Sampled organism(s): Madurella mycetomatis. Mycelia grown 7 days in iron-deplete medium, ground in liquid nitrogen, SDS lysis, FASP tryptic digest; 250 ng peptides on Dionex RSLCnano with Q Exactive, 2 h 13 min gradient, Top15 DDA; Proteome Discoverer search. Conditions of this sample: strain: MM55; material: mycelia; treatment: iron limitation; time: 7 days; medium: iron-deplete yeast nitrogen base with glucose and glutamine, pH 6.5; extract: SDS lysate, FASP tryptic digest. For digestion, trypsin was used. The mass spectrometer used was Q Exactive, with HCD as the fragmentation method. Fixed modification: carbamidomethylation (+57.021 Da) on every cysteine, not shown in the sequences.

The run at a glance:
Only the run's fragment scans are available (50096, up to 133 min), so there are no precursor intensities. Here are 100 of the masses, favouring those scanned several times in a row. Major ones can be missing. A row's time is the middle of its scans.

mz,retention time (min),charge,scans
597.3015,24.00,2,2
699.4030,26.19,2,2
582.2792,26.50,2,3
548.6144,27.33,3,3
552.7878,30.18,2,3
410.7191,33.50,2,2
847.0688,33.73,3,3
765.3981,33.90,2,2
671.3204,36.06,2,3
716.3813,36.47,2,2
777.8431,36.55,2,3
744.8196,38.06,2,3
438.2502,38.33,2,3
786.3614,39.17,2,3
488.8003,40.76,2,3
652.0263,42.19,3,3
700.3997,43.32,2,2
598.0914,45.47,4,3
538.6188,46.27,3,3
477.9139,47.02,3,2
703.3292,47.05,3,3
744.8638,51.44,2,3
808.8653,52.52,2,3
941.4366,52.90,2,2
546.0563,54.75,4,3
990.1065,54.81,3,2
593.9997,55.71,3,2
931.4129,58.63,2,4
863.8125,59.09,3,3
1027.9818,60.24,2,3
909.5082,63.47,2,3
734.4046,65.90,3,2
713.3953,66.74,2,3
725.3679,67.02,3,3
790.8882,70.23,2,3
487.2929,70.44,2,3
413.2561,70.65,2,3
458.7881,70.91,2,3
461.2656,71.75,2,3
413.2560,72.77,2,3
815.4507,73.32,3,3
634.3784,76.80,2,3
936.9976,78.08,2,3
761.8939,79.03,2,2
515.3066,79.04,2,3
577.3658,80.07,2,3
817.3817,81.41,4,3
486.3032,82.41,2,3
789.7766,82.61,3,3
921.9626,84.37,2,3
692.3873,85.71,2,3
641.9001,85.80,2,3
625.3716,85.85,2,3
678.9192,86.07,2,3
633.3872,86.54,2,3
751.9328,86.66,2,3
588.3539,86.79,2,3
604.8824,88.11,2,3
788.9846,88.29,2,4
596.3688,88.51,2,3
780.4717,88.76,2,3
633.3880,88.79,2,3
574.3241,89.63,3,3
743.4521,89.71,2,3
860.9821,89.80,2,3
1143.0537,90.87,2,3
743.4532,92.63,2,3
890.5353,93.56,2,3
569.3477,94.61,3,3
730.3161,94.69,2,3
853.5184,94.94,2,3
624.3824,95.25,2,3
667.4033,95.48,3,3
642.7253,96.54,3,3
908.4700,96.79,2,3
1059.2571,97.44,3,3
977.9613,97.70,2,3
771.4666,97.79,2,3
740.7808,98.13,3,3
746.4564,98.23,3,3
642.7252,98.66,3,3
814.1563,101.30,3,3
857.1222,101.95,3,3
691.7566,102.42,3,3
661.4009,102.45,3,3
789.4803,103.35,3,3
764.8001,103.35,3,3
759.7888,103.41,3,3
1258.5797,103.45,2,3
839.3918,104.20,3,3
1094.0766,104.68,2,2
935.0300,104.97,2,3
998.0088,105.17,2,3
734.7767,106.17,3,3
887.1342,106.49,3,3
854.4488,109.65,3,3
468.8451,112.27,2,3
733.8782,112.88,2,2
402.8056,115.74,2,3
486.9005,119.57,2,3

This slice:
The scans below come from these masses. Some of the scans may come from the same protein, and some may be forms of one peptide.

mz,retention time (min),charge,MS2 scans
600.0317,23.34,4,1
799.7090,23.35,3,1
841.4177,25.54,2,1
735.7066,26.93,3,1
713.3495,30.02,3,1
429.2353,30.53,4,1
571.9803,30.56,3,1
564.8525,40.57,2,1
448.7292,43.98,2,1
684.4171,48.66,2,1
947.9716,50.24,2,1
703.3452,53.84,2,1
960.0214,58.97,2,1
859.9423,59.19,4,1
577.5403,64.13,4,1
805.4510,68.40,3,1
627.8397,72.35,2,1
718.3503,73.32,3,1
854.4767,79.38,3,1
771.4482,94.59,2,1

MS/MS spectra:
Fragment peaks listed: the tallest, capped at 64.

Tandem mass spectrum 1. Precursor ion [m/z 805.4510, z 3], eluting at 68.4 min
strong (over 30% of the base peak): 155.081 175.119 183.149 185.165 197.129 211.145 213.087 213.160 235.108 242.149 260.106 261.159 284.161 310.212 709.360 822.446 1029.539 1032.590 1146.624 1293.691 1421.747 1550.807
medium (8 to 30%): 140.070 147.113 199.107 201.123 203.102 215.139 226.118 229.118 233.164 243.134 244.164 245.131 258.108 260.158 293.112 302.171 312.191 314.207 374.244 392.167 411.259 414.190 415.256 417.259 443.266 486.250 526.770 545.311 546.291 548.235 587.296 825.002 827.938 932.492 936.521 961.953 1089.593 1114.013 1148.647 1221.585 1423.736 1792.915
Peak annotations: 175.119 y1; 185.165 a2; 213.160 b2; 258.108 internal EGA; 310.212 internal PIV; 312.191 internal LTP; 314.207 b3; 411.259 b4; 417.259 y3; 545.311 y9(2+); 546.291 y4; 709.360 y5; 822.446 y6; 1032.590 y8; 1089.593 y9; 1146.624 y10; 1293.691 y11; 1421.747 y13; 1550.807 y14
Proposed peptide: VLTPIVIQEGAFGGPIIYENKR
Chance of being right: 0.99
Protein: Ribosome biogenesis protein BRX1 (MMYC01_202112, A0A175WCM0)

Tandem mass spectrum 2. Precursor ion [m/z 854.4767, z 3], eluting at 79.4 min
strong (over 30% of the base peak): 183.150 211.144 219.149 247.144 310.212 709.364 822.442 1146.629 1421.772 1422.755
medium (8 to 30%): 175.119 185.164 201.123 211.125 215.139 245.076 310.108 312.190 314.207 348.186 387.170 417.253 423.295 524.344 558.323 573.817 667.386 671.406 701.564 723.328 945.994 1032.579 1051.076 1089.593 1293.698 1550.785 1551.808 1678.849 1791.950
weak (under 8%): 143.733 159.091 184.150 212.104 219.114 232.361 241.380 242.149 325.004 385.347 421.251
Against scan 1, this peptide measures about 147.08 Da heavier. The peaks in common include scan 1's y5, y6, y8, y9, y10, y11, y13 and y14. Shifted by that mass: scan 1's b4 to 558.323 (b5 here).
Peak annotations: 175.119 y1; 183.150 internal PI-28; 211.144 internal PI; 212.104 internal GGP; 215.139 internal LT; 219.114 internal AF; 219.149 a2; 242.149 internal IQ; 247.144 b2; 310.212 internal PIV; 312.190 internal LTP; 314.207 internal VLT; 417.253 y3; 423.295 internal PIVI; 558.323 b5; 573.817 y10(2+); 671.406 b6; 709.364 y5; 822.442 y6; 945.994 y17(2+); 1032.579 y8; 1051.076 y19(2+); 1089.593 y9; 1146.629 y10; 1293.698 y11; 1421.772 y13; 1550.785 y14; 1678.849 y15; 1791.950 y16
Proposed peptide: FVLTPIVIQEGAFGGPIIYENKR
Chance of being right: 0.99
Protein: Ribosome biogenesis protein BRX1 (MMYC01_202112, A0A175WCM0)

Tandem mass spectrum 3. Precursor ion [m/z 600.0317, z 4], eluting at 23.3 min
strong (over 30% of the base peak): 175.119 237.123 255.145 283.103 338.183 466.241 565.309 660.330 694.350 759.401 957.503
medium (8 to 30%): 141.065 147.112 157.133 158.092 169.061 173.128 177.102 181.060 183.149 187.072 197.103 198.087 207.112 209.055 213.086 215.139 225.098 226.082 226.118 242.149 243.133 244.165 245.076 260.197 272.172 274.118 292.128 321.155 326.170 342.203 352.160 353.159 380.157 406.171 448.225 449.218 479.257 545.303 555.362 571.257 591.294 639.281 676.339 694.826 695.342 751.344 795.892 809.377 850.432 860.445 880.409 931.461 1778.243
Peak annotations: 158.092 y1-17; 169.061 b2-18; 175.119 y1; 187.072 b2; 283.103 b3-18; 321.155 y2-17; 326.170 internal PLD; 338.183 y2; 353.159 internal TNH; 380.157 b4-18; 449.218 y3-17; 466.241 y3; 565.309 y4; 676.339 y5-18; 694.350 y5; 809.377 y6; 880.409 y7
Proposed peptide: EGNPLDKETNHGPQADEVQYR
Chance of being right: 0.90
Protein: aldehyde dehydrogenase (NAD(+)) (MMYC01_200883, A0A175WGS3)

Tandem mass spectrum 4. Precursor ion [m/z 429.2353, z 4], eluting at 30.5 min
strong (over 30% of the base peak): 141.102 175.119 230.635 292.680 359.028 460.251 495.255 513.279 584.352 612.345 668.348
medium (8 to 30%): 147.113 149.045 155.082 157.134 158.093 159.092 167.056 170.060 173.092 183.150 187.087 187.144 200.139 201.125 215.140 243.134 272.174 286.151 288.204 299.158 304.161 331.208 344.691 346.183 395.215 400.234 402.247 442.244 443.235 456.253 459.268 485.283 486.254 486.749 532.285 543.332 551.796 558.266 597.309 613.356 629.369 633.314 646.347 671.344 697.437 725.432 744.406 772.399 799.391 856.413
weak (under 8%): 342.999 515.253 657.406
Peak annotations: 157.134 a2; 158.093 y1-17; 175.119 y1; 230.635 y3(2+); 286.151 y2-18; 304.161 y2; 344.691 y5(2+); 395.215 y6(2+); 442.244 internal IRDG; 443.235 y3-17; 456.253 b4; 485.283 a5; 486.254 y8-18(2+); 495.255 y8(2+); 513.279 b5; 551.796 y9(2+); 558.266 y4-17; 584.352 a6; 612.345 b6; 671.344 y5-17; 697.437 a7; 725.432 b7; 772.399 y6-17
Proposed peptide: AIRDGVIEATLDRER
Chance of being right: 0.99
Protein: PCI domain-containing protein (MMYC01_207551, A0A175VYW7)

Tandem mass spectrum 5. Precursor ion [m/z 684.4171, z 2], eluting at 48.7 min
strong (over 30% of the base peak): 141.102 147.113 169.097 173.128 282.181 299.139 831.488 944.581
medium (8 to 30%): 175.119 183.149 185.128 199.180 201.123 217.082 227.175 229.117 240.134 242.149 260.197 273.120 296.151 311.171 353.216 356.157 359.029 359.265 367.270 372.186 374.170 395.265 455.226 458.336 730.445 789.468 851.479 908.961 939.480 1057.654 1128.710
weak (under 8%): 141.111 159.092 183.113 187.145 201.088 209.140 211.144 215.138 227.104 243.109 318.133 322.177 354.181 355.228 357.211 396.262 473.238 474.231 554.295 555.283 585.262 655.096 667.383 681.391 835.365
Peak annotations: 147.113 y1; 240.134 b3; 260.197 y2; 273.120 internal TGN; 282.181 internal PAL; 311.171 b4; 353.216 internal APAL; 357.211 y7-17(2+); 359.265 y3; 372.186 internal GNTV; 374.170 internal TGNT; 395.265 internal PALI; 458.336 y4; 730.445 y7; 831.488 y8; 944.581 y9; 1057.654 y10; 1128.710 y11
Proposed peptide: AAPALITGNTVVLK
Chance of being right: 0.99
Protein: aldehyde dehydrogenase (NAD(+)) (MMYC01_200883, A0A175WGS3)

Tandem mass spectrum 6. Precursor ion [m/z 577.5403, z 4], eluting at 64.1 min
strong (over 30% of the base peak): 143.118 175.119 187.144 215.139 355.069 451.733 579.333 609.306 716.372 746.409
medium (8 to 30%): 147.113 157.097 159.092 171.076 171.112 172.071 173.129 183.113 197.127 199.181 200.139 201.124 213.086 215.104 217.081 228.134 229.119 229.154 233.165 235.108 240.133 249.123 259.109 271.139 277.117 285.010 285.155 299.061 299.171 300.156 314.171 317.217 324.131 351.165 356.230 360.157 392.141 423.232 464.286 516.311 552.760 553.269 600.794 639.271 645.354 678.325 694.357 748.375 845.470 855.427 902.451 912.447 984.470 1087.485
Peak annotations: 157.097 b2; 175.119 y1; 271.139 b3; 285.155 internal GNL; 324.131 internal DHA; 392.141 internal DFE; 451.733 y7(2+); 552.760 y9(2+); 579.333 y4; 600.794 y10-17(2+); 609.306 y10(2+); 694.357 y5; 716.372 y12(2+); 748.375 y6-17; 902.451 y7; 1087.485 y9-17
Proposed peptide: VGNLTDFETIISDHADTFRR
Chance of being right: 0.90
Protein: PCI domain-containing protein (MMYC01_207551, A0A175VYW7)

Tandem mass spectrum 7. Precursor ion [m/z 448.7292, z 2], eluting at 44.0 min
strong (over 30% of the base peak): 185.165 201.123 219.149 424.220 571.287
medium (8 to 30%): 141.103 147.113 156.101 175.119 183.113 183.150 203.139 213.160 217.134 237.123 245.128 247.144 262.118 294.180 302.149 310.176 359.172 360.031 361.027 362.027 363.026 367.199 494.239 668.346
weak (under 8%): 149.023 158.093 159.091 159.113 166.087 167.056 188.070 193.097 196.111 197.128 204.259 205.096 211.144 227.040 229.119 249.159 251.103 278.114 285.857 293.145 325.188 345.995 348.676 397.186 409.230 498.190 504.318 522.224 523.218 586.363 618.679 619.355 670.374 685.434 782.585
Peak annotations: 147.113 y1; 201.123 a2; 229.119 b2; 262.118 internal FGG; 278.114 internal GGY; 293.145 y2-17; 302.149 internal PFG; 310.176 y2; 359.172 internal PFGG; 367.199 y3; 424.220 y4; 571.287 y5; 668.346 y6
Proposed peptide: DLPFGGYK
Chance of being right: 0.99
Protein: aldehyde dehydrogenase (NAD(+)) (MMYC01_200883, A0A175WGS3)

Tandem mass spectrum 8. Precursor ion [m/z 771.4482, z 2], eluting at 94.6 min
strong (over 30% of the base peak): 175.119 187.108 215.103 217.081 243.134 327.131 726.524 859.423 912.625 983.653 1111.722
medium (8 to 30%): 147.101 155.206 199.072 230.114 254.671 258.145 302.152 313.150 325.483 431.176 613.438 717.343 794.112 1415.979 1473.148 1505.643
Peak annotations: 175.119 y1; 187.108 a2; 199.072 internal DT-18; 215.103 b2; 217.081 internal DT; 230.114 internal TQ; 258.145 internal ASV; 431.176 b4; 613.438 y5; 726.524 y6; 912.625 y8; 983.653 y9; 1111.722 y10
Proposed peptide: DVDTQASVIVLLLR
Chance of being right: 0.99
Protein: PCI domain-containing protein (MMYC01_207551, A0A175VYW7)

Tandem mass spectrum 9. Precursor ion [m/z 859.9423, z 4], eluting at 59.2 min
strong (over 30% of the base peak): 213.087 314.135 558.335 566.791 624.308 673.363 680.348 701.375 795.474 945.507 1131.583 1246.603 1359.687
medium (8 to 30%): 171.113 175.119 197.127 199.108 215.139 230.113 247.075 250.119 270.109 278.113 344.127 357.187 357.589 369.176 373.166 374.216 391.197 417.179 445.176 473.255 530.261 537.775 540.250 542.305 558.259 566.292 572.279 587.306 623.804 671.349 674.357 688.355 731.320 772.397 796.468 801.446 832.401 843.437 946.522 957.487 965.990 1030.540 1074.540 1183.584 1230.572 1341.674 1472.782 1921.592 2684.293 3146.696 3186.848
Peak annotations: 175.119 y1; 250.119 a2; 278.113 b2; 391.197 b3; 674.357 b6-18; 701.375 y6; 772.397 y7; 843.437 y8; 957.487 y9; 1183.584 y11; 1359.687 b25-17(2+)
Proposed peptide: NYLLTSHIAQADLLVSHTQFPENAANNQVAR via the M+1 peak
Chance of being right: 0.85
Protein: PCI domain-containing protein (MMYC01_207551, A0A175VYW7)

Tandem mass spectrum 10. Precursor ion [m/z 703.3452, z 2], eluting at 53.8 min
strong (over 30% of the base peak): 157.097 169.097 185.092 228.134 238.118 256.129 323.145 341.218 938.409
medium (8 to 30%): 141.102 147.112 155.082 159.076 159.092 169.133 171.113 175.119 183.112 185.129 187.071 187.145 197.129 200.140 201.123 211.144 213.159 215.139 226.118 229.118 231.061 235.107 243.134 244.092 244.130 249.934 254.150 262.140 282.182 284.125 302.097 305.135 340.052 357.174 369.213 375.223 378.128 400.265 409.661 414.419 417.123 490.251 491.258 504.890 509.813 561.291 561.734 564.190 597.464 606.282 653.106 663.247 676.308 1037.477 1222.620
Peak annotations: 147.112 y1; 157.097 a2; 185.092 b2; 228.134 a3; 238.118 b3-18; 244.130 y2-18; 256.129 b3; 262.140 y2; 282.182 internal PAL; 302.097 internal DDA; 341.218 a4; 369.213 b4; 375.223 y3; 378.128 internal FDD; 417.123 internal DDAD; 490.251 y4; 561.291 y5; 676.308 y6; 938.409 y8; 1037.477 y9
Proposed peptide: SPALVFDDADLDK
Chance of being right: 0.99
Protein: aldehyde dehydrogenase (NAD(+)) (MMYC01_200883, A0A175WGS3)

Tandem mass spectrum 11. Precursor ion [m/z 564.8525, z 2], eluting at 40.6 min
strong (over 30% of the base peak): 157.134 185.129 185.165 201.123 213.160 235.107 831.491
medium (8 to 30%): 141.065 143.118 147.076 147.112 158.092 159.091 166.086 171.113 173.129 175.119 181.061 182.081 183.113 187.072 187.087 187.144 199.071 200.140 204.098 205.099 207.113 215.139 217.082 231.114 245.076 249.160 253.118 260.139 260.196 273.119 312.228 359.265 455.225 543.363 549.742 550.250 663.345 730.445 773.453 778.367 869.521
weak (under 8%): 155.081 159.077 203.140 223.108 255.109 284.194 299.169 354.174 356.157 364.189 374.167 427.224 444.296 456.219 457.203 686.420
Relative to scan 5, the neutral mass is about 239.13 Da lighter. The peaks in common include scan 5's y1, y2, y3, y7 and y8.
Peak annotations: 147.112 y1; 157.134 a2; 185.129 b2; 260.196 y2; 359.265 y3; 730.445 y7; 831.491 y8
Proposed peptide: ALITGNTVVLK
Chance of being right: 0.99
Protein: aldehyde dehydrogenase (NAD(+)) (MMYC01_200883, A0A175WGS3)

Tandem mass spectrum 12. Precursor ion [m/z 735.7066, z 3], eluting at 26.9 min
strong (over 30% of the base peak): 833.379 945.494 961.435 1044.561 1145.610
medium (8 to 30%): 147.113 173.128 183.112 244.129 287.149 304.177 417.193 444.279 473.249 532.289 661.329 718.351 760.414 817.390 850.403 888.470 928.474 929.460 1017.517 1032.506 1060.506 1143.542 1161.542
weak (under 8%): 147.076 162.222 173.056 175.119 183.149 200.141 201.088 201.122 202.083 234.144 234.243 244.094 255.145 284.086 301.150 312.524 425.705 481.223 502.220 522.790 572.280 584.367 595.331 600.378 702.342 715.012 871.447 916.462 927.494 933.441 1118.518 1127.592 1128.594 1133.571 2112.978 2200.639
Peak annotations: no ion series assigned
Proposed peptide: unassigned

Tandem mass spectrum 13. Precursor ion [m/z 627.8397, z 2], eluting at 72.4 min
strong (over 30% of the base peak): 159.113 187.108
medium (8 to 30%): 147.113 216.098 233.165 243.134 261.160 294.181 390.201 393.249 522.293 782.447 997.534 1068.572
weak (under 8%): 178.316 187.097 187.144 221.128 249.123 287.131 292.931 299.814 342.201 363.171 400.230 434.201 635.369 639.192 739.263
Peak annotations: 147.113 y1; 159.113 a2; 187.108 b2; 216.098 internal SQ; 233.165 internal FL-28; 243.134 internal LE; 261.160 internal FL; 294.181 y2; 342.201 internal LEV; 390.201 internal FLE; 393.249 y3; 434.201 internal ASQF; 522.293 y4; 782.447 y6; 997.534 y8; 1068.572 y9
Proposed peptide: SVASQFLEVFK
Chance of being right: 0.99
Protein: aldehyde dehydrogenase (NAD(+)) (MMYC01_200883, A0A175WGS3)

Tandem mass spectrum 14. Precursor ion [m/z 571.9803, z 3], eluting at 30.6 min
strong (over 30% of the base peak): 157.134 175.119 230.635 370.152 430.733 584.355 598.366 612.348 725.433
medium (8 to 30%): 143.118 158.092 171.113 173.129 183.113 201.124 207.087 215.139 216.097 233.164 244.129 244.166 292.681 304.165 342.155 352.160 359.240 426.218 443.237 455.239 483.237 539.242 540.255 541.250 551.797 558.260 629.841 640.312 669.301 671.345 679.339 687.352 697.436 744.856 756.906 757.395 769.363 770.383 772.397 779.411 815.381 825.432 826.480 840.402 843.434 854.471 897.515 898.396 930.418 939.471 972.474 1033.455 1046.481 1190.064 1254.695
The same neutral mass as scan 4, at another charge and at about the same time. Shared peaks include scan 4's b6, b7, y1, y2, y3(2+) and y9(2+).
Peak annotations: 157.134 a2; 158.092 y1-17; 175.119 y1; 215.139 internal TL; 230.635 y3(2+); 304.165 y2; 430.733 y7(2+); 443.237 y3-17; 551.797 y9(2+); 558.260 y4-17; 584.355 a6; 612.348 b6; 629.841 y11(2+); 671.345 y5-17; 687.352 y12(2+); 697.436 a7; 725.433 b7; 772.397 y6-17; 826.480 a8; 843.434 y7-17; 854.471 b8; 972.474 y8-17
Proposed peptide: AIRDGVIEATLDRER
Chance of being right: 0.99
Protein: PCI domain-containing protein (MMYC01_207551, A0A175VYW7)

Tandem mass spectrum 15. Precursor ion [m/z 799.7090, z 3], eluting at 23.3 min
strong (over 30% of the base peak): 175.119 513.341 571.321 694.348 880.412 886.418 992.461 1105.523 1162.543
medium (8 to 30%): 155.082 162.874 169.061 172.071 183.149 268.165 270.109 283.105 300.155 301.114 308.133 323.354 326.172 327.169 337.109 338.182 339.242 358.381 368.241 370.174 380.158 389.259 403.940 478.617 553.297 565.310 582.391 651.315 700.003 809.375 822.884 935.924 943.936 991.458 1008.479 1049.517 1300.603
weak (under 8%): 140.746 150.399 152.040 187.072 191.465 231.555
Same neutral mass as scan 3, in a different charge state and at about the same time. Recurring here: scan 3's b2, y1, y2, y4, y5, y6 and y7.
Peak annotations: 155.082 internal GP; 169.061 b2-18; 172.071 internal GN; 175.119 y1; 187.072 b2; 283.105 b3-18; 301.114 b3; 326.172 internal PLD; 338.182 y2; 380.158 b4-18; 565.310 y4; 694.348 y5; 809.375 y6; 880.412 y7; 886.418 y15(2+); 943.936 y16(2+); 991.458 y8-17; 1008.479 y8; 1105.523 y9; 1162.543 y10
Proposed peptide: EGNPLDKETNHGPQADEVQYR
Chance of being right: 0.99
Protein: aldehyde dehydrogenase (NAD(+)) (MMYC01_200883, A0A175WGS3)

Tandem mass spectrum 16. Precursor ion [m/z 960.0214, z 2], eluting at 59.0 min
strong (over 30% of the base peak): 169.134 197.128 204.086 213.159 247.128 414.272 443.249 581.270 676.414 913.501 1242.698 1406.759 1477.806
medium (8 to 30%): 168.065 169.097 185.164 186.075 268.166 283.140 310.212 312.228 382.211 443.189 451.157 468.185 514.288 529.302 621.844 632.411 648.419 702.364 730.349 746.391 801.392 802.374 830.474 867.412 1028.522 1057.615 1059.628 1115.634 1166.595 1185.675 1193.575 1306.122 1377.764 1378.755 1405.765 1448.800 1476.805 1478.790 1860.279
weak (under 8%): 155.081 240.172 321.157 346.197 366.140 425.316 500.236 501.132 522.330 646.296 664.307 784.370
Peak annotations: no ion series assigned
Proposed peptide: unassigned

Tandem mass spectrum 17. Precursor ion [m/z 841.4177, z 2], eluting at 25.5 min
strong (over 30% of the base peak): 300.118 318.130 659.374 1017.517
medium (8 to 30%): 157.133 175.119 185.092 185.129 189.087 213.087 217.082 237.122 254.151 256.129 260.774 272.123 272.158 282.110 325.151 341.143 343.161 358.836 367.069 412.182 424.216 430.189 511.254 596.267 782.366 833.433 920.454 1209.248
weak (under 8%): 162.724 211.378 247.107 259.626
Peak annotations: 157.133 a2; 185.092 internal PS; 185.129 b2; 189.087 internal SE-28; 217.082 internal SE; 254.151 b3-18; 256.129 internal PSA; 272.123 internal PSS; 272.158 b3; 300.118 internal SET-18; 318.130 internal SET; 343.161 internal SPSA; 659.374 y7; 833.433 y9; 920.454 y10; 1017.517 y11
Proposed peptide: AISETYPSSSPSASVAK
Chance of being right: 0.90
Protein: PCI domain-containing protein (MMYC01_207551, A0A175VYW7)

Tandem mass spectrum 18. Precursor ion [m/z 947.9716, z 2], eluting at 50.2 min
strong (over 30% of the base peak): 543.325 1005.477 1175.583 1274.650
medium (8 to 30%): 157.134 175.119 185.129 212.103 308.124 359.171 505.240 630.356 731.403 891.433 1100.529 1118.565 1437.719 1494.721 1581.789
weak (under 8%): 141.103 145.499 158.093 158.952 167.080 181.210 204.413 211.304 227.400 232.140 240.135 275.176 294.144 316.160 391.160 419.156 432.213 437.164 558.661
Peak annotations: 157.134 a2; 158.093 y1-17; 175.119 y1; 185.129 b2; 232.140 y2; 308.124 internal SGY; 316.160 y3-17; 437.164 internal ESGY; 543.325 y5; 630.356 y6; 731.403 y7; 891.433 y8; 1005.477 y9; 1118.565 y10; 1175.583 y11; 1274.650 y12; 1437.719 y13
Proposed peptide: ALESGYVGINCTSPLTGR
Chance of being right: 0.99
Protein: aldehyde dehydrogenase (NAD(+)) (MMYC01_200883, A0A175WGS3)

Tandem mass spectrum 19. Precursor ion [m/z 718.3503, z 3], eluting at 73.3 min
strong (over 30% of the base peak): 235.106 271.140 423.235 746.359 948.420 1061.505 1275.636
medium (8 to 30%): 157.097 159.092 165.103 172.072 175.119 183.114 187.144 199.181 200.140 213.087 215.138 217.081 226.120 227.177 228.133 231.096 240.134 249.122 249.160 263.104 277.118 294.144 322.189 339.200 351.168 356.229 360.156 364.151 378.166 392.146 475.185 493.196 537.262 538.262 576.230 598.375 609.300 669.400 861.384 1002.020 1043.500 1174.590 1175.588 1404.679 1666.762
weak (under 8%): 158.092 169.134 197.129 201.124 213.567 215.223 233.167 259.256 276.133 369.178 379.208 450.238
Peak annotations: 157.097 b2; 158.092 y1-17; 172.072 internal GN; 175.119 y1; 183.114 internal IS-18; 187.144 internal LT-28; 197.129 internal LT-18; 199.181 internal II-28; 200.140 internal NL-28; 201.124 internal IS; 213.087 internal ET-18; 215.138 internal LT; 217.081 internal TD; 227.177 internal II; 228.133 internal NL; 231.096 internal ET; 235.106 internal DF-28; 249.122 internal TF; 263.104 internal DF; 271.140 b3; 277.118 internal FE; 322.189 y2; 360.156 internal FET-18; 364.151 internal TDF; 378.166 internal FET; 392.146 internal DFE; 423.235 y3; 493.196 internal TDFE; 538.262 y4; 609.300 y5; 746.359 y6; 861.384 y7; 948.420 y8; 1043.500 y9-18; 1061.505 y9; 1174.590 y10; 1175.588 y10 isotope; 1275.636 y11; 1404.679 y12; 1666.762 y14
Proposed peptide: VGNLTDFETIISDHADTFR via the M+2 peak
Chance of being right: 0.99
Protein: PCI domain-containing protein (MMYC01_207551, A0A175VYW7)

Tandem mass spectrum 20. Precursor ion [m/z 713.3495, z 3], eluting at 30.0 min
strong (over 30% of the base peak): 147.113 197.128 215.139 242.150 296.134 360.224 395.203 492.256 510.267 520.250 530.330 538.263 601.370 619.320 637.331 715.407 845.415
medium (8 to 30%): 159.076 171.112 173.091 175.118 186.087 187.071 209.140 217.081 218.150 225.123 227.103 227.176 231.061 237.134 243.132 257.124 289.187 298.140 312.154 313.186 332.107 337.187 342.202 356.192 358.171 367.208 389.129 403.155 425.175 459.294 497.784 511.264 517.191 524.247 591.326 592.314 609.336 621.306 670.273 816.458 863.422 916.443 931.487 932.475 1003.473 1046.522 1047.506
Peak annotations: 147.113 y1; 159.076 internal SA; 171.112 internal AV; 186.087 internal NA; 187.071 internal AD; 197.128 internal VP; 209.140 internal HV-28; 215.139 a2; 217.081 internal DT; 218.150 y2; 225.123 b2-18; 227.103 internal PE; 231.061 internal DD; 237.134 internal HV; 242.150 internal AAV; 243.132 b2; 257.124 internal NAA; 289.187 y3; 296.134 internal SAH; 298.140 internal PEA; 312.154 b3-18; 313.186 internal AAVA; 332.107 internal DDT; 356.192 internal NAAV; 358.171 internal TNAA; 360.224 y4; 389.129 internal SADD; 395.203 internal SAHV; 459.294 y5; 510.267 a5; 520.250 b5-18; 530.330 y6; 538.263 b5; 601.370 y7; 609.336 a6; 619.320 b6-18; 637.331 b6; 715.407 y8; 816.458 y9; 845.415 b8-18; 863.422 b8; 916.443 b9-18; 931.487 y10; 1003.473 b10-18; 1046.522 y11
Proposed peptide: EISAHVPEASADDTNAAVAAAK
Chance of being right: 0.99
Protein: aldehyde dehydrogenase (NAD(+)) (MMYC01_200883, A0A175WGS3)

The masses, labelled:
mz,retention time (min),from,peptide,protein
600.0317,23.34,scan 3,EGNPLDKETNHGPQADEVQYR,aldehyde dehydrogenase (NAD(+)) (A0A175WGS3)
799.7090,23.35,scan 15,EGNPLDKETNHGPQADEVQYR,aldehyde dehydrogenase (NAD(+)) (A0A175WGS3)
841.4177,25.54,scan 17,AISETYPSSSPSASVAK,PCI domain-containing protein (A0A175VYW7)
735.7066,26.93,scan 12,unlabelled,-
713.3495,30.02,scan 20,EISAHVPEASADDTNAAVAAAK,aldehyde dehydrogenase (NAD(+)) (A0A175WGS3)
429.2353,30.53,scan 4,AIRDGVIEATLDRER,PCI domain-containing protein (A0A175VYW7)
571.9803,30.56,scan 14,AIRDGVIEATLDRER,PCI domain-containing protein (A0A175VYW7)
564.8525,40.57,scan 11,ALITGNTVVLK,aldehyde dehydrogenase (NAD(+)) (A0A175WGS3)
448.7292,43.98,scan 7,DLPFGGYK,aldehyde dehydrogenase (NAD(+)) (A0A175WGS3)
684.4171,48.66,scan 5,AAPALITGNTVVLK,aldehyde dehydrogenase (NAD(+)) (A0A175WGS3)
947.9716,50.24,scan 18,ALESGYVGINCTSPLTGR,aldehyde dehydrogenase (NAD(+)) (A0A175WGS3)
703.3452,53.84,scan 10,SPALVFDDADLDK,aldehyde dehydrogenase (NAD(+)) (A0A175WGS3)
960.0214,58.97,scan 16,unlabelled,-
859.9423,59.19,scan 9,NYLLTSHIAQADLLVSHTQFPENAANNQVAR via the M+1 peak,PCI domain-containing protein (A0A175VYW7)
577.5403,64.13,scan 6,VGNLTDFETIISDHADTFRR,PCI domain-containing protein (A0A175VYW7)
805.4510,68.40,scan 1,VLTPIVIQEGAFGGPIIYENKR,Ribosome biogenesis protein BRX1 (A0A175WCM0)
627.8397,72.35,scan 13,SVASQFLEVFK,aldehyde dehydrogenase (NAD(+)) (A0A175WGS3)
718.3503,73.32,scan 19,VGNLTDFETIISDHADTFR via the M+2 peak,PCI domain-containing protein (A0A175VYW7)
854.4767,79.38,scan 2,FVLTPIVIQEGAFGGPIIYENKR,Ribosome biogenesis protein BRX1 (A0A175WCM0)
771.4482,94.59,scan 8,DVDTQASVIVLLLR,PCI domain-containing protein (A0A175VYW7)

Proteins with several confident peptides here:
- Scans 1 and 2: 2 peptides of Ribosome biogenesis protein BRX1 (MMYC01_202112, A0A175WCM0). These scans cover residues 239-261 of its 317 residues.
- Scans 3, 5, 7, 10, 11, 13, 15, 18 and 20: 8 peptides of aldehyde dehydrogenase (NAD(+)) (MMYC01_200883, A0A175WGS3). These scans cover residues 36-57, 164-177, 258-270, 298-308, 317-337 and 432-457 of its 486 residues.
- Scans 4, 6, 8, 9, 14, 17 and 19: 6 peptides of PCI domain-containing protein (MMYC01_207551, A0A175VYW7). These scans cover residues 133-149, 283-327, 410-429 and 482-496 of its 580 residues.